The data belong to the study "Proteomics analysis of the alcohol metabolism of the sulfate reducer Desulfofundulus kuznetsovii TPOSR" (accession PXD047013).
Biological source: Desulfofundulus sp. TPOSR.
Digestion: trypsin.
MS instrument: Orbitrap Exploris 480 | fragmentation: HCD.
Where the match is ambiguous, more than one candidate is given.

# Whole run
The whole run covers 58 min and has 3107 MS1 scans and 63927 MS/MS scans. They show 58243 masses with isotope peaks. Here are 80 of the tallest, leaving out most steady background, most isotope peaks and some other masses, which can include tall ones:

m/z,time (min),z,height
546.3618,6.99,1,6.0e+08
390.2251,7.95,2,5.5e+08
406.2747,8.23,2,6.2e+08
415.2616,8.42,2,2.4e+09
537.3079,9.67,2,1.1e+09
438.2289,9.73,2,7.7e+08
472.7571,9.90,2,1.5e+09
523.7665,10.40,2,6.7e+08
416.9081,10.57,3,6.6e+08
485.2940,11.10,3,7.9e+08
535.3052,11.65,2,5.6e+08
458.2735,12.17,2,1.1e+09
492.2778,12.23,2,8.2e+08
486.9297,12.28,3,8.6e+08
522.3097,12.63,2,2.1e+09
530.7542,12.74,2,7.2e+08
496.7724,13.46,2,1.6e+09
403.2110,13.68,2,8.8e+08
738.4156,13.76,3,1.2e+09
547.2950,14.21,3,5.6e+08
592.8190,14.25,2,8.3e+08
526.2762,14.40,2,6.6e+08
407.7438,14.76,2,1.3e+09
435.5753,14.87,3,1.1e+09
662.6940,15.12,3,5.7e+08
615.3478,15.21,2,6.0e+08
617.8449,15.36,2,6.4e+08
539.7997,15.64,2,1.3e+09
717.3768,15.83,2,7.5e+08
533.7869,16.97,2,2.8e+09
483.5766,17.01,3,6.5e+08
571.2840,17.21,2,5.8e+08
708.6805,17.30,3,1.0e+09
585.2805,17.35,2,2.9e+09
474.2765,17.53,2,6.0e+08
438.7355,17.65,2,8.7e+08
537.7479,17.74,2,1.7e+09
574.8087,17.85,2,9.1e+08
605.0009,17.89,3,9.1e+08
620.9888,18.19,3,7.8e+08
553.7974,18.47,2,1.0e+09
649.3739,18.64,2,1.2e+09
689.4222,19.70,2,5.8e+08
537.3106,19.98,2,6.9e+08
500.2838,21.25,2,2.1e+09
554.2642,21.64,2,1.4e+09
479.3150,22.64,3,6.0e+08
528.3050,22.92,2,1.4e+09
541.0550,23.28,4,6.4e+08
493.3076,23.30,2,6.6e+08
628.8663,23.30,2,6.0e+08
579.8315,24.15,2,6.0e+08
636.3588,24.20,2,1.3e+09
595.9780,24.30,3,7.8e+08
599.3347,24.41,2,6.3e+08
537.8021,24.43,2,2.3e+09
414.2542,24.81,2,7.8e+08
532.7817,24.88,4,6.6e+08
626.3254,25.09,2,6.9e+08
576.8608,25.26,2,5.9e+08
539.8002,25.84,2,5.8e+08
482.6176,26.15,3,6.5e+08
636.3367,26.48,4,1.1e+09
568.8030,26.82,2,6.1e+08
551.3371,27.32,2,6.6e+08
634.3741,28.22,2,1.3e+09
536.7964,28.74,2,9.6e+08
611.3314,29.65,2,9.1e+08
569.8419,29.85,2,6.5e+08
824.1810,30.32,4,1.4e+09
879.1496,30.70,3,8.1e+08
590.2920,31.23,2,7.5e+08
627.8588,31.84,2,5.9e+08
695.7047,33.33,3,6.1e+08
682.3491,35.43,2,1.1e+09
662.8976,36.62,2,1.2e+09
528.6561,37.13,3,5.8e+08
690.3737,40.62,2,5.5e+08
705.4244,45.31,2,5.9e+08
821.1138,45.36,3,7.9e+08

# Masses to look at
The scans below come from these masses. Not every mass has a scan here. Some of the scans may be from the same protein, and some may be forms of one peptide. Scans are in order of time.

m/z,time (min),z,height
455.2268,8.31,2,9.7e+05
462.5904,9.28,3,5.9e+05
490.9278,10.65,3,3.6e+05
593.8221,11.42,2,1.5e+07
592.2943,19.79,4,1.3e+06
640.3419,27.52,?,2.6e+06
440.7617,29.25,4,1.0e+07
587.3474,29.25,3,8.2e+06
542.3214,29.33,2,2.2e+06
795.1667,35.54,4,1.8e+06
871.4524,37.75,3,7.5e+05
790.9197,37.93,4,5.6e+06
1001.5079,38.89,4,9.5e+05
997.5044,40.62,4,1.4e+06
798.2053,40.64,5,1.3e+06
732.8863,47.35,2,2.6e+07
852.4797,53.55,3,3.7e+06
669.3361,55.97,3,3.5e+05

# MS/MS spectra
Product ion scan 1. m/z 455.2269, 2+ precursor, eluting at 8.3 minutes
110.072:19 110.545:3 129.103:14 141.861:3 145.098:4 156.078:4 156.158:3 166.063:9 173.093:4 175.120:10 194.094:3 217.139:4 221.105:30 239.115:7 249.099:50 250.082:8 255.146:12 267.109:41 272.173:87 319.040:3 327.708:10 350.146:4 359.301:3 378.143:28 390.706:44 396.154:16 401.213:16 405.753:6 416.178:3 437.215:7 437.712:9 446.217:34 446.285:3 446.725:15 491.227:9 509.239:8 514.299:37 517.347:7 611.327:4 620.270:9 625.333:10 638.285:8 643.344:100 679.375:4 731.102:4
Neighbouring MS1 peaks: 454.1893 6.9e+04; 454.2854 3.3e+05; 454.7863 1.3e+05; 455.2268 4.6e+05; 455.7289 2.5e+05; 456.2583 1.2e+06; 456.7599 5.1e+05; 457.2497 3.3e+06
First choice: EHELEPR, firm, 99%
From: Formate dehydrogenase subunit beta (SAMN02745219_00997, A0A1M6DTW8, Desulfofundulus thermosubterraneus)
What each peak is:
y1 +R: 175.120
y2 +P: 272.173
y3 +E: 401.213
y4 +L: 514.299
y5 +E: 643.344
y6++ +H: 390.706
b2 +EH: 267.109
b3 +E: 396.154
b4 +L: 509.239
b5 +E: 638.285
y2-NH3: 255.146
y5-H2O: 625.333
b2-H2O: 249.099
b3-H2O: 378.143
b4-H2O: 491.227
b5-H2O: 620.270
a2: 239.115
precursor-H2O++: 446.217
Imm-H: 110.072

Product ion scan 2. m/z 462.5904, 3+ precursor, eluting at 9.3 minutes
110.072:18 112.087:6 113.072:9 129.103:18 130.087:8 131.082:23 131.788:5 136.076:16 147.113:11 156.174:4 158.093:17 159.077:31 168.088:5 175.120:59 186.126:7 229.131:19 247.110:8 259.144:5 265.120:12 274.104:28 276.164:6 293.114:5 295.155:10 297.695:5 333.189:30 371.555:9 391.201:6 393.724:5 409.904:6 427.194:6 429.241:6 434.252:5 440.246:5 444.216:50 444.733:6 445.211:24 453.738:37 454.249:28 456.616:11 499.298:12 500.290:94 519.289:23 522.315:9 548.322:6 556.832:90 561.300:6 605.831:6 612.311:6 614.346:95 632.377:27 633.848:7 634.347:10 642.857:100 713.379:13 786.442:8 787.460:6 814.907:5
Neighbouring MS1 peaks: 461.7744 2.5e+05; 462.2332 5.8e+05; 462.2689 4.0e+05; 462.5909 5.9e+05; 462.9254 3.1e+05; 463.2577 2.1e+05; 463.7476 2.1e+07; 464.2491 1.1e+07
First choice: TGDIGRPKVESAR, firm, 99%
From: Adenylyltransferase and sulfurtransferase (SAMN02745219_01161, A0A1M6EAI1, Desulfofundulus thermosubterraneus)
What each peak is:
y1 +R: 175.120
y3 +SA: 333.189
y5 +VE: 561.300
y7 +PK: 786.442
y7++: 393.724
y9++ +GR: 500.290
y10++ +I: 556.832
y10+++: 371.555
y11++ +D: 614.346
y12++ +G: 642.857
b2 +TG: 159.077
b3 +D: 274.104
y1-NH3: 158.093
y2-NH3: 229.131
y10-NH3++: 548.322
y11-NH3++: 605.831
y12-H2O++: 633.848
y12-NH3++: 634.347
a2: 131.082
Imm-R-NH3: 112.087

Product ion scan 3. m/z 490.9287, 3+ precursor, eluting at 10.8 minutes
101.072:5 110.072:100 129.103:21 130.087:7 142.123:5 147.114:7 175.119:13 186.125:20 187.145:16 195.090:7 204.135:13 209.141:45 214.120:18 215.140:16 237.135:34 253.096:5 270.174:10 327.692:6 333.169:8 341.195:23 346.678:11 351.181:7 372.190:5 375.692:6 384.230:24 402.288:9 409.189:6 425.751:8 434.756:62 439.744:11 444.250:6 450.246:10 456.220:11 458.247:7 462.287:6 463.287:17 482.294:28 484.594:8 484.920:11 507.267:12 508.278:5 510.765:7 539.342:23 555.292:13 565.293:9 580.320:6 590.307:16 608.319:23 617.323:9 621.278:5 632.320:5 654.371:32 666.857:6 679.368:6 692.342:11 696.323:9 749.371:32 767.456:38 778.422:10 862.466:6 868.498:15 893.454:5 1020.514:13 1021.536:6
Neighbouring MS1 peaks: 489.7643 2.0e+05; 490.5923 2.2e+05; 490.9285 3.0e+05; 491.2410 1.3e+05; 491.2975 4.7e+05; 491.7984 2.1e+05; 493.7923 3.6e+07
First choice: none found

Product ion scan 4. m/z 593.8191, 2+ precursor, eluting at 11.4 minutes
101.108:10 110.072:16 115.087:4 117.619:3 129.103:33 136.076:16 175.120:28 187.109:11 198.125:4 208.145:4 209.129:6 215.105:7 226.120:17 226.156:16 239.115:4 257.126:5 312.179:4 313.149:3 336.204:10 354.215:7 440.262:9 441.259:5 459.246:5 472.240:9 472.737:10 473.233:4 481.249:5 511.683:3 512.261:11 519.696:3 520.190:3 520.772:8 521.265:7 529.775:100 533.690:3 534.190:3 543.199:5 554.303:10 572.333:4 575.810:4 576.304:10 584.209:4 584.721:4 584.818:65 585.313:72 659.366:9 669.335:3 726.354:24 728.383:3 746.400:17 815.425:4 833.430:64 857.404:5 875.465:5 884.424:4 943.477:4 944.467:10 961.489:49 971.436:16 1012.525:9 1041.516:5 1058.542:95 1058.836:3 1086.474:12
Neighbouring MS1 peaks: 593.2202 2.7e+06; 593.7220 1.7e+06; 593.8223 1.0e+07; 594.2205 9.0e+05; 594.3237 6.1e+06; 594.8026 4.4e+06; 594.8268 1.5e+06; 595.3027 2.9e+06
First choice: KPQSSSLFHR, fair, 75% or something else, speculative, 25%
What each peak is:
y1 +R: 175.120
y2 +H: 312.179
y3 +F: 459.246
y4 +L: 572.333
y5 +S: 659.366
y6 +S: 746.400
y7 +S: 833.430
y8 +Q: 961.489
y8++: 481.249
y9 +P: 1058.542
y9++: 529.775
b2 +KP: 226.156
b3 +Q: 354.215
b8: 875.465
b9 +H: 1012.525
y7-H2O: 815.425
y8-H2O: 943.477
y8-NH3: 944.467
y8-H2O++: 472.240
y8-NH3++: 472.737
y9-NH3: 1041.516
y9-H2O++: 520.772
y9-NH3++: 521.265
b2-H2O: 208.145
b2-NH3: 209.129
b3-H2O: 336.204
a1: 101.108
precursor-H2O++: 584.818
precursor-NH3++: 585.313
int. PQ-CO: 198.125
int. PQ: 226.120
int. PQS: 313.149
Imm-H: 110.072

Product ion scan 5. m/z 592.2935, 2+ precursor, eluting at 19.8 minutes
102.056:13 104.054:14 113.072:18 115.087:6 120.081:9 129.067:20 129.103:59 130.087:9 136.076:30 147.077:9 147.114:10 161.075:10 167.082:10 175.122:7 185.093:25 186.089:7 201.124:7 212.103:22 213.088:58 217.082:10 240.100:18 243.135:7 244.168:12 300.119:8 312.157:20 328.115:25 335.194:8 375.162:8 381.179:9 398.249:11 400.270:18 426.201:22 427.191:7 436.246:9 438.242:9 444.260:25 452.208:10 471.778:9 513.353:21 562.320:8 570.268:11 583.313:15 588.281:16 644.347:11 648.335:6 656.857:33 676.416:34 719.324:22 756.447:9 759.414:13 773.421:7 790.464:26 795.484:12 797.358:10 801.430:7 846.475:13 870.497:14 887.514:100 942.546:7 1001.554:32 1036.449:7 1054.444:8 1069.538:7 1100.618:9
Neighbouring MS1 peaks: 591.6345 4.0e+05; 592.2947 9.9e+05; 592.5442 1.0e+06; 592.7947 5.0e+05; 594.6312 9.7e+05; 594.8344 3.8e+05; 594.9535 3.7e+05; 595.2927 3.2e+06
First choice: no confident match

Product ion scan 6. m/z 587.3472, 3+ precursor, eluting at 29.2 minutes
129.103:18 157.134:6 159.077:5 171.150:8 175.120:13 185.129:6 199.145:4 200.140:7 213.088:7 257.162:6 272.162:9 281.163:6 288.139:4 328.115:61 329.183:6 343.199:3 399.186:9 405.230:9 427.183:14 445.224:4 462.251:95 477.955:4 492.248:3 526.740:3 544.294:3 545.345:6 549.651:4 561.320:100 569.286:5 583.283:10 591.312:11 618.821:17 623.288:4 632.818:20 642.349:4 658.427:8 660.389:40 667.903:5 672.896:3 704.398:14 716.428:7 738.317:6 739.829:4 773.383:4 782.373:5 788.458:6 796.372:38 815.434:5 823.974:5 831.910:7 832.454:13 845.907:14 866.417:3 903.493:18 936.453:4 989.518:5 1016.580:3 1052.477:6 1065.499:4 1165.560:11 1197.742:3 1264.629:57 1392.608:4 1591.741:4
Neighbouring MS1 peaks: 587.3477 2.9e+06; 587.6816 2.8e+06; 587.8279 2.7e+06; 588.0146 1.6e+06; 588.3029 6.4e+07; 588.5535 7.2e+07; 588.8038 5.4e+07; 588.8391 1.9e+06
First choice: LAGSPHGLANALLKLER, good, 90%
From: Protease HtpX homolog (htpX, A0A1M6MHD0, Desulfofundulus thermosubterraneus)
What each peak is:
y1 +R: 175.120
y4 +KLE: 545.345
y5 +L: 658.427
y11: 1197.742
y12++ +H: 667.903
y13++ +P: 716.428
y15++ +GS: 788.458
y16++ +A: 823.974
y16+++: 549.651
b2 +LA: 185.129
b4 +GS: 329.183
b11: 989.518
a2: 157.134
Likely interfering peptide: AKEYMDKGELVPDDVVVGMVR [z=4] - b2 200.140, y3 405.230, y4 462.251, b4 492.248, y5 561.320, b5 623.288, y6 660.389, b6 738.317, b7 866.417, b9 1052.477, b10 1165.560, b11 1264.629, b14 1591.741

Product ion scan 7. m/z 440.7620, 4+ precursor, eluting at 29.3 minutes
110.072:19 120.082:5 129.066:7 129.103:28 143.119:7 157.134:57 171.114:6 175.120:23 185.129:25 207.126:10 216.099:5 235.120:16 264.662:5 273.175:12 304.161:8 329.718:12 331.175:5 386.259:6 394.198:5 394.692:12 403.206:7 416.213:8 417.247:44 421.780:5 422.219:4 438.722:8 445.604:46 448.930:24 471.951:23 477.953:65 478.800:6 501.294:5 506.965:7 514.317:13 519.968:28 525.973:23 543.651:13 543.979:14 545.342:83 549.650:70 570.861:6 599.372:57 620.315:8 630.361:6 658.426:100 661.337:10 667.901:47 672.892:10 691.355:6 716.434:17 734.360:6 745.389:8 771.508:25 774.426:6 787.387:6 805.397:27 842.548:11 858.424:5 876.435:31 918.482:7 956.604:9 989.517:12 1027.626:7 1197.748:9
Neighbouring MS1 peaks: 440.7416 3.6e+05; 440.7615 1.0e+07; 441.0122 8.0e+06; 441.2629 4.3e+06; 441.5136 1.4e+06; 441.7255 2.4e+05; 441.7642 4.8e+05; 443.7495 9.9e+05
Same neutral mass as scan 6, at another charge and at about the same time. Recurring here: scan 6's b2, b11, y1, y4, y5, y12++, y13++ and y16+++.
First choice: LAGSPHGLANALLKLER, firm, 99%
From: Protease HtpX homolog (htpX, A0A1M6MHD0, Desulfofundulus thermosubterraneus)
What each peak is:
y1 +R: 175.120
y2 +E: 304.161
y3 +L: 417.247
y4 +K: 545.342
y4++: 273.175
y5 +L: 658.426
y5++: 329.718
y6 +L: 771.508
y6++: 386.259
y7 +A: 842.548
y7++: 421.780
y8++ +N: 478.800
y9 +A: 1027.626
y9++: 514.317
y10++ +L: 570.861
y11++ +G: 599.372
y12++ +H: 667.901
y12+++: 445.604
y13++ +P: 716.434
y13+++: 477.953
y14+++ +S: 506.965
y15+++ +G: 525.973
y16+++ +A: 549.650
b2 +LA: 185.129
b7: 620.315
b10 +LAN: 918.482
b11 +A: 989.517
y4-NH3++: 264.662
a2: 157.134
int. AG: 129.066
int. GL-CO: 143.119
int. GL: 171.114
int. PH-CO: 207.126
int. AGS: 216.099
int. PH: 235.120
Imm-H: 110.072

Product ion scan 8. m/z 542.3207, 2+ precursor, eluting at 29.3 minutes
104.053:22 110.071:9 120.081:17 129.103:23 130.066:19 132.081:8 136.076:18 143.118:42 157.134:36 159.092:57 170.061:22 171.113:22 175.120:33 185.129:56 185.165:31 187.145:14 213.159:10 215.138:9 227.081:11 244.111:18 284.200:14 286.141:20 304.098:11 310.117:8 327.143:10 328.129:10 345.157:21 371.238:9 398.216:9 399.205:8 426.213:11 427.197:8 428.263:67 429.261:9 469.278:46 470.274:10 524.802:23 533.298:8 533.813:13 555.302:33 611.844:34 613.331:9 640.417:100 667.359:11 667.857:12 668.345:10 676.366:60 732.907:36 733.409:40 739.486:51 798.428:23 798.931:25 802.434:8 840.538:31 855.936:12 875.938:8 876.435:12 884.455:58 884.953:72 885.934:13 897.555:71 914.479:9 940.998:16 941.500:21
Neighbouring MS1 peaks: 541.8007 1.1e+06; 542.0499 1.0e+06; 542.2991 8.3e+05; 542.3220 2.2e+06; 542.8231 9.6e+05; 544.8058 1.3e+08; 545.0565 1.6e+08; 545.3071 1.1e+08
First choice: WGTVVLGPVR, firm, 99%
From: Ribbon-helix-helix protein, copG family (SAMN02745219_01852, A0A1M6GYP6, Desulfofundulus thermosubterraneus)
What each peak is:
y1 +R: 175.120
y3 +PV: 371.238
y4 +G: 428.263
y6 +VL: 640.417
y7 +V: 739.486
y8 +T: 840.538
y9 +G: 897.555
b2 +WG: 244.111
b3 +T: 345.157
b3-H2O: 327.143
b4-H2O: 426.213
precursor-NH3++: 533.813
Imm-W: 159.092

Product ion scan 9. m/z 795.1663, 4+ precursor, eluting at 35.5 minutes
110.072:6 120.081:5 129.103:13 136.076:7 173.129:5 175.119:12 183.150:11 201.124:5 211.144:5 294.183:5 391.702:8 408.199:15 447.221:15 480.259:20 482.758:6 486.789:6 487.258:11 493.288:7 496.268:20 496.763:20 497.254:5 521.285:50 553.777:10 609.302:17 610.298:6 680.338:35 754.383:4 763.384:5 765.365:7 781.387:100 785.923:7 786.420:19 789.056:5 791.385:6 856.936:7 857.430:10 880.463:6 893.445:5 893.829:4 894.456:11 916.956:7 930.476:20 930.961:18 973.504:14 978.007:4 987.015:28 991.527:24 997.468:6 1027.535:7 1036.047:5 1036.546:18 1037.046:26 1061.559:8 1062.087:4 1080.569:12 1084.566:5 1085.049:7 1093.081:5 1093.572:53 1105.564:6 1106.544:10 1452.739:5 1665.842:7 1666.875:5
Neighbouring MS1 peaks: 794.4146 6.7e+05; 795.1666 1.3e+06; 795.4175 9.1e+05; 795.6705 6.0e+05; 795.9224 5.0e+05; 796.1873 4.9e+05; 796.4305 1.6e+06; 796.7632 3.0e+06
First choice: AAQHIPM(ox)QVNPATSHLFIVNPLTAESFAR via the M+1 peak, good, 85% or AAQHIP(ox)MQVNPATSHLFIVNPLTAESFAR via the M+1 peak, speculative, 10%
From: Protease HtpX homolog (htpX, A0A1M6MHD0, Desulfofundulus thermosubterraneus)
What each peak is (first sequence):
y1 +R: 175.119
y4 +SFA: 480.259
y5 +E: 609.302
y6 +A: 680.338
y7 +T: 781.387
y9 +PL: 991.527
y9++: 496.268
y10 +N: 1105.564
y19++: 1036.047
y20++ +N: 1093.081
b4: 408.199
b5 +I: 521.285
b7 +PM(ox): 765.365
b8 +Q: 893.445
b8++: 447.221
b9++ +V: 496.763
b10 +N: 1106.544
b10++: 553.777
b16++: 856.936
b17++ +F: 930.476
b18++ +I: 987.015
b19++ +V: 1036.546
b20++ +N: 1093.572
y7-H2O: 763.384
y9-H2O: 973.504
y9-H2O++: 487.258
b15-H2O++: 791.385
b18-H2O++: 978.007
b19-H2O++: 1027.535
b20-H2O++: 1084.566
b20-NH3++: 1085.049
a5: 493.288
int. IP-CO: 183.150
int. IP: 211.144
Imm-H: 110.072
Imm-F: 120.081
b8 iso1: 894.456
b19++ iso1: 1037.046

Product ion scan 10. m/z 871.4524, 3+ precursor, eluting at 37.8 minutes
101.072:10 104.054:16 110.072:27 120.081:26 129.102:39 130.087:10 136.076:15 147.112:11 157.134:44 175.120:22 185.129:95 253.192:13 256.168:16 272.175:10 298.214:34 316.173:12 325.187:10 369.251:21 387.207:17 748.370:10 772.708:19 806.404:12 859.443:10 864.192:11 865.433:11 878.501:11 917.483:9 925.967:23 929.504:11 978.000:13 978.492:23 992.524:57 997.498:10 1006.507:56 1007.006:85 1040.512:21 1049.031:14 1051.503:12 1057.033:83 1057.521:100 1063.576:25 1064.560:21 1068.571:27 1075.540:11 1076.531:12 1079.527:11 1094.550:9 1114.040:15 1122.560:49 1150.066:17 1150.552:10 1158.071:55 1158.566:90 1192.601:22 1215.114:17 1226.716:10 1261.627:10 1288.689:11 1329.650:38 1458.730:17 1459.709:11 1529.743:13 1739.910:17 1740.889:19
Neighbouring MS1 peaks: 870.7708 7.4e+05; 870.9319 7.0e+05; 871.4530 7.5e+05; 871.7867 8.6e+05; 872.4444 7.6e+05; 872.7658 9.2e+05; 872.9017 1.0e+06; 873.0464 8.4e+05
First choice: IAIAMTGSQPLAEHEAPELYAMIR, firm, 99%
From: Protease HtpX homolog (htpX, A0A1M6MHD0, Desulfofundulus thermosubterraneus)
What each peak is:
y1 +R: 175.120
y8: 992.524
y9 +A: 1063.576
y10 +E: 1192.601
y11 +H: 1329.650
y12 +E: 1458.730
y13 +A: 1529.743
y15 +PL: 1739.910
y17++ +SQ: 978.000
y18++ +G: 1006.507
y19++ +T: 1057.033
y20++ +M: 1122.560
y21++ +A: 1158.071
b2 +IA: 185.129
b3 +I: 298.214
b4 +A: 369.251
b17++: 859.443
y16-NH3++: 925.967
y18-H2O++: 997.498
y20-NH3++: 1114.040
a2: 157.134
precursor-H2O+++: 865.433
int. AIA: 256.168
int. IAM: 316.173
int. AIAM: 387.207
Imm-Q: 101.072
Imm-M: 104.054
Imm-H: 110.072
Imm-Y: 136.076
y18++ iso1: 1007.006
y21++ iso1: 1158.566

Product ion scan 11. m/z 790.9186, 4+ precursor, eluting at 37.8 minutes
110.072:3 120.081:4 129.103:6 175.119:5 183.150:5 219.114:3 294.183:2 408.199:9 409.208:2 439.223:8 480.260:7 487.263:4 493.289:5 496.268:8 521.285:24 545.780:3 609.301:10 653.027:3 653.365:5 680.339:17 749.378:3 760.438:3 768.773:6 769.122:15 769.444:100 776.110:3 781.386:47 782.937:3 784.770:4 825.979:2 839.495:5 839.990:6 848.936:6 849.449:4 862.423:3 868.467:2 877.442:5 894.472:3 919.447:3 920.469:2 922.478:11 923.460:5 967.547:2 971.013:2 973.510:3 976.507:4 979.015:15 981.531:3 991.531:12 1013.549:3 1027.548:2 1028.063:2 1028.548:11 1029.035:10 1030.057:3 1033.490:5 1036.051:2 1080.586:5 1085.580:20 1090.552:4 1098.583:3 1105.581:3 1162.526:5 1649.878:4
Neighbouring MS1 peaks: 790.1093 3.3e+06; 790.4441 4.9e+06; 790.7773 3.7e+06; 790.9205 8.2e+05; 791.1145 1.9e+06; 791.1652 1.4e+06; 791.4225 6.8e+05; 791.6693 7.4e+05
First choice: AAQHIPMQVNPATSHLFIVNPLTAESFAR, firm, 99%
From: Protease HtpX homolog (htpX, A0A1M6MHD0, Desulfofundulus thermosubterraneus)
What each peak is:
y1 +R: 175.119
y4 +SFA: 480.260
y5 +E: 609.301
y6 +A: 680.339
y7 +T: 781.386
y8 +L: 894.472
y9 +P: 991.531
y9++: 496.268
y19++: 1036.051
b4: 408.199
b5 +I: 521.285
b7 +PM: 749.378
b8 +Q: 877.442
b8++: 439.223
b9 +V: 976.507
b10 +N: 1090.552
b10++: 545.780
b16++: 848.936
b17++ +F: 922.478
b18++ +I: 979.015
b19++ +V: 1028.548
b20++ +N: 1085.580
y9-H2O: 973.510
y9-H2O++: 487.263
y15-NH3++: 849.449
y19-NH3++: 1027.548
a5: 493.289
int. FA: 219.114
Imm-H: 110.072
Imm-F: 120.081

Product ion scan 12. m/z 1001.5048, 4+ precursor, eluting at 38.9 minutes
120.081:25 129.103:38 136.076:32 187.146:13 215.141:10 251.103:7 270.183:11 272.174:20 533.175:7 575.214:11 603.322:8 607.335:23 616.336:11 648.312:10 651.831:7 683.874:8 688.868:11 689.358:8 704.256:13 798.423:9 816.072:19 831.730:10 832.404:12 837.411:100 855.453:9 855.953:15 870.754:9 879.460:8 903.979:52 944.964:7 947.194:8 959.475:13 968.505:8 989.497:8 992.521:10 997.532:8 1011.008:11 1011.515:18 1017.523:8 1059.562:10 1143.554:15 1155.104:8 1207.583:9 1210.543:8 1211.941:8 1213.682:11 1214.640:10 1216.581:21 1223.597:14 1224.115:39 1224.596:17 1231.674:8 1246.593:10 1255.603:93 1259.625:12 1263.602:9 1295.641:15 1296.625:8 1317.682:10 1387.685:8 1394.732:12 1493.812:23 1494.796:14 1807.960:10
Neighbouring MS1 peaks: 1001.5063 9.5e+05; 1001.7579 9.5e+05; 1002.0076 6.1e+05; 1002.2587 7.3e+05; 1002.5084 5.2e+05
First choice: TIGQKLQDLFSYVPGASM(ox)DEPPPLTTYKEHELEPR, tentative, 60% or something else, tentative, 40%
From: Formate dehydrogenase subunit beta (SAMN02745219_00997, A0A1M6DTW8, Desulfofundulus thermosubterraneus), if the peptide is right
What each peak is:
y2 +PR: 272.174
y14++: 855.453
y15++ +P: 903.979
y16++ +E: 968.505
y22++: 1255.603
y22+++: 837.411
b2 +TI: 215.141
b11: 1231.674
b11++: 616.336
b12 +Y: 1394.732
b13 +V: 1493.812
y13-NH3++: 798.423
y22-H2O++: 1246.593
y23-NH3++: 1296.625
b11-H2O: 1213.682
b11-NH3: 1214.640
b11-H2O++: 607.335
b12-H2O++: 688.868
b12-NH3++: 689.358
a2: 187.146
int. SY: 251.103
int. PGASM(ox)D: 575.214
Imm-F: 120.081
Imm-Y: 136.076
y14++ iso1: 855.953

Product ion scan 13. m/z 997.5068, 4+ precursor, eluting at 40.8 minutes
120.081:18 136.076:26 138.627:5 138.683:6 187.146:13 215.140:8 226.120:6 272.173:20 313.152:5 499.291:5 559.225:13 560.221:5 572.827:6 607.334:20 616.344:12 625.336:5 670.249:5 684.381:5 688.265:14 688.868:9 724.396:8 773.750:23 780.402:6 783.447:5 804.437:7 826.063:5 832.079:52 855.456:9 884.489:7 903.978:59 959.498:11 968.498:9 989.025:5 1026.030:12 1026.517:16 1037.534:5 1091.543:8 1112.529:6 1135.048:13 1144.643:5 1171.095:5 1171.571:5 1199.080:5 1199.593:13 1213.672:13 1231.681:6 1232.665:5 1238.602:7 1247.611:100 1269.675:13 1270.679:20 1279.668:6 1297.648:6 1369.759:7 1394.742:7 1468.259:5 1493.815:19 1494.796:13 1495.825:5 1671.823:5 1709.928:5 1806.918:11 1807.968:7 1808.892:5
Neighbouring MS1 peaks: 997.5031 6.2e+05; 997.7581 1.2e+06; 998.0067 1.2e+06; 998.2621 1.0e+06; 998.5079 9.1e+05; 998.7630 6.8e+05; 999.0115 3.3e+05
First choice: TIGQKLQDLFSYVPGASMDEPPPLTTYKEHELEPR, good, 90%
From: Formate dehydrogenase subunit beta (SAMN02745219_00997, A0A1M6DTW8, Desulfofundulus thermosubterraneus)
What each peak is:
y2 +PR: 272.173
y6: 780.402
y8 +KE: 1037.534
y14++: 855.456
y15++ +P: 903.978
y16++ +E: 968.498
y17++ +D: 1026.030
y18++ +M: 1091.543
y19++ +S: 1135.048
y21++ +GA: 1199.080
y22++ +P: 1247.611
y22+++: 832.079
b2 +TI: 215.140
b8: 884.489
b9++ +L: 499.291
b10 +F: 1144.643
b10++: 572.827
b11 +S: 1231.681
b11++: 616.344
b12 +Y: 1394.742
b13 +V: 1493.815
b19++: 1026.517
y5-H2O: 625.336
y16-H2O++: 959.498
y22-H2O++: 1238.602
b11-H2O: 1213.672
b11-H2O++: 607.334
b12-H2O++: 688.868
a2: 187.146
int. PGA: 226.120
int. PGAS: 313.152
int. PGASMD: 559.225
Imm-F: 120.081
Imm-Y: 136.076

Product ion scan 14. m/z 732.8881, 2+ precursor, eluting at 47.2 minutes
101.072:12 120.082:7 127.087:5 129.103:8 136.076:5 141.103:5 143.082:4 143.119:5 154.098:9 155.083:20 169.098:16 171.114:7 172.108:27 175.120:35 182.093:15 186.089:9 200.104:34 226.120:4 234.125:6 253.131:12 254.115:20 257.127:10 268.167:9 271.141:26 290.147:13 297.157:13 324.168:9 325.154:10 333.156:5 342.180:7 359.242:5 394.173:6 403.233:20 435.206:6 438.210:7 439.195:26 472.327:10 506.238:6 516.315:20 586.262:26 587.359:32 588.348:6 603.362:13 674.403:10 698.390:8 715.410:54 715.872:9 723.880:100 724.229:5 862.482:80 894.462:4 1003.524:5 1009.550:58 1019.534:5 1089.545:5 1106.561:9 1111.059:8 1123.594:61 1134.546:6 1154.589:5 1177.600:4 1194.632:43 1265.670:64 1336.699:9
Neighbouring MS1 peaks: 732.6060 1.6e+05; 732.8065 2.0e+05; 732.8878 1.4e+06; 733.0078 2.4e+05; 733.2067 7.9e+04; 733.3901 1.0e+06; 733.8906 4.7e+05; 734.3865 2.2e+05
First choice: QAAANFFQALLDR, firm, 99%
From: Formate dehydrogenase subunit beta (SAMN02745219_00997, A0A1M6DTW8, Desulfofundulus thermosubterraneus)
What each peak is:
y1 +R: 175.120
y2 +D: 290.147
y3 +L: 403.233
y4 +L: 516.315
y5 +A: 587.359
y6 +Q: 715.410
y7 +F: 862.482
y8 +F: 1009.550
y9 +N: 1123.594
y10 +A: 1194.632
y11 +A: 1265.670
y12 +A: 1336.699
b2 +QA: 200.104
b3 +A: 271.141
b4 +A: 342.180
y6-NH3: 698.390
y9-NH3: 1106.561
y10-NH3: 1177.600
b2-H2O: 182.093
b3-H2O: 253.131
b3-NH3: 254.115
b4-H2O: 324.168
b4-NH3: 325.154
b5-H2O: 438.210
b5-NH3: 439.195
b6-NH3: 586.262
a1: 101.072
a2: 172.108
precursor-H2O++: 723.880
int. AA: 143.082
int. AN: 186.089
int. AAN: 257.127
int. ANF: 333.156
Imm-F: 120.082

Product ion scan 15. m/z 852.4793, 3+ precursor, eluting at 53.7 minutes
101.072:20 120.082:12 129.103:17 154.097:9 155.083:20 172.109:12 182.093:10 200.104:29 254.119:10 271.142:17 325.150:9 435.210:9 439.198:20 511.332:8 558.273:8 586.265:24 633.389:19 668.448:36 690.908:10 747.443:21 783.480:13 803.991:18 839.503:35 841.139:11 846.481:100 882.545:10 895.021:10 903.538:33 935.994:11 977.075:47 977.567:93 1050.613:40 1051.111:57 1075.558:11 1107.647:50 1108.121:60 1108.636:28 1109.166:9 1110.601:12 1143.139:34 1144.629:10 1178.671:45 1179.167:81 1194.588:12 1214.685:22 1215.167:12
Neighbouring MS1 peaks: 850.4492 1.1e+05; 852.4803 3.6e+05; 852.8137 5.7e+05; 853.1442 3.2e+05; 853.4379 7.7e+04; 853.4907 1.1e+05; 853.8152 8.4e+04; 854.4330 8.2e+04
First choice: QAAANFFQALLDRQVVDALIVPR, firm, 99%
From: Formate dehydrogenase subunit beta (SAMN02745219_00997, A0A1M6DTW8, Desulfofundulus thermosubterraneus)
What each peak is:
y6: 668.448
y7 +D: 783.480
y8 +V: 882.545
y11++ +RQV: 633.389
y12++ +D: 690.908
y13++ +L: 747.443
y14++ +L: 803.991
y15++ +A: 839.503
y16++ +Q: 903.538
y17++ +F: 977.075
y18++ +F: 1050.613
y19++ +N: 1107.647
y20++ +A: 1143.139
y21++ +A: 1178.671
b2 +QA: 200.104
b3 +A: 271.142
y16-NH3++: 895.021
b2-H2O: 182.093
b3-NH3: 254.119
b4-NH3: 325.150
b5-NH3: 439.198
b6-NH3: 586.265
b17-NH3++: 935.994
a1: 101.072
a2: 172.109
precursor-H2O+++: 846.481
Imm-F: 120.082
y18++ iso1: 1051.111
y21++ iso1: 1179.167

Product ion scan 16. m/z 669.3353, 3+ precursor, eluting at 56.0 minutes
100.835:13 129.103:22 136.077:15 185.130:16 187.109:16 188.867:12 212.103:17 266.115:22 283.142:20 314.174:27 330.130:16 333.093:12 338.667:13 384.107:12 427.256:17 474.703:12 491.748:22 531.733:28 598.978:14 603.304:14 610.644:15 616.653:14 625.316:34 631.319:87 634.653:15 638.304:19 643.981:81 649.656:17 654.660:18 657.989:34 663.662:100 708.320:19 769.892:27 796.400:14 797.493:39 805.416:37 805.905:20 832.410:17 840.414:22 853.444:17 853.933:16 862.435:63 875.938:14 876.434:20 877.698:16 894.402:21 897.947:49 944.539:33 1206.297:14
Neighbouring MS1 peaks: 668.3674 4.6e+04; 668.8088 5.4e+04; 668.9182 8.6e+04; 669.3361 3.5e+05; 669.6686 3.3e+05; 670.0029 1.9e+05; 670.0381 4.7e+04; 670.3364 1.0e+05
First choice: unassigned

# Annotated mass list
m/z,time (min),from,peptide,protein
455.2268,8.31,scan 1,EHELEPR,Formate dehydrogenase subunit beta (A0A1M6DTW8)
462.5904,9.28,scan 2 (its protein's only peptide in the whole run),TGDIGRPKVESAR,Adenylyltransferase and sulfurtransferase (A0A1M6EAI1) (rests on one peptide)
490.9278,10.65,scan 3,not assigned,-
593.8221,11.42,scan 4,KPQSSSLFHR (uncertain),-
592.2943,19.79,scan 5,not assigned,-
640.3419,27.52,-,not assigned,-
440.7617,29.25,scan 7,LAGSPHGLANALLKLER,htpX
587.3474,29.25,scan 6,LAGSPHGLANALLKLER,htpX
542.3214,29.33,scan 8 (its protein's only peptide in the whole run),WGTVVLGPVR,"Ribbon-helix-helix protein, copG family (A0A1M6GYP6) (rests on one peptide)"
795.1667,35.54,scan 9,AAQHIPM(ox)QVNPATSHLFIVNPLTAESFAR via the M+1 peak (site uncertain),htpX
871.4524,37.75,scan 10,IAIAMTGSQPLAEHEAPELYAMIR,htpX
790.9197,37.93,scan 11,AAQHIPMQVNPATSHLFIVNPLTAESFAR,htpX
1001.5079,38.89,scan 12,TIGQKLQDLFSYVPGASM(ox)DEPPPLTTYKEHELEPR (uncertain),"Formate dehydrogenase subunit beta (A0A1M6DTW8), if the peptide is right"
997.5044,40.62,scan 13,TIGQKLQDLFSYVPGASMDEPPPLTTYKEHELEPR,Formate dehydrogenase subunit beta (A0A1M6DTW8)
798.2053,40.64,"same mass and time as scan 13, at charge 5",TIGQKLQDLFSYVPGASMDEPPPLTTYKEHELEPR,Formate dehydrogenase subunit beta (A0A1M6DTW8)
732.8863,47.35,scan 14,QAAANFFQALLDR,Formate dehydrogenase subunit beta (A0A1M6DTW8)
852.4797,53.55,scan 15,QAAANFFQALLDRQVVDALIVPR,Formate dehydrogenase subunit beta (A0A1M6DTW8)
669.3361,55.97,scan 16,not assigned,-

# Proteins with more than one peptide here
- Scans 1, 13, 14 and 15: 4 peptides of Formate dehydrogenase subunit beta (SAMN02745219_00997, A0A1M6DTW8, Desulfofundulus thermosubterraneus). These scans cover residues 15-37 and 341-375 of its 375 residues. Scan 12 may belong here too.
- Scans 6, 7, 9, 10 and 11: 3 peptides of Protease HtpX homolog (htpX, A0A1M6MHD0, Desulfofundulus thermosubterraneus). These scans cover residues 51-74 and 217-262 of its 281 residues.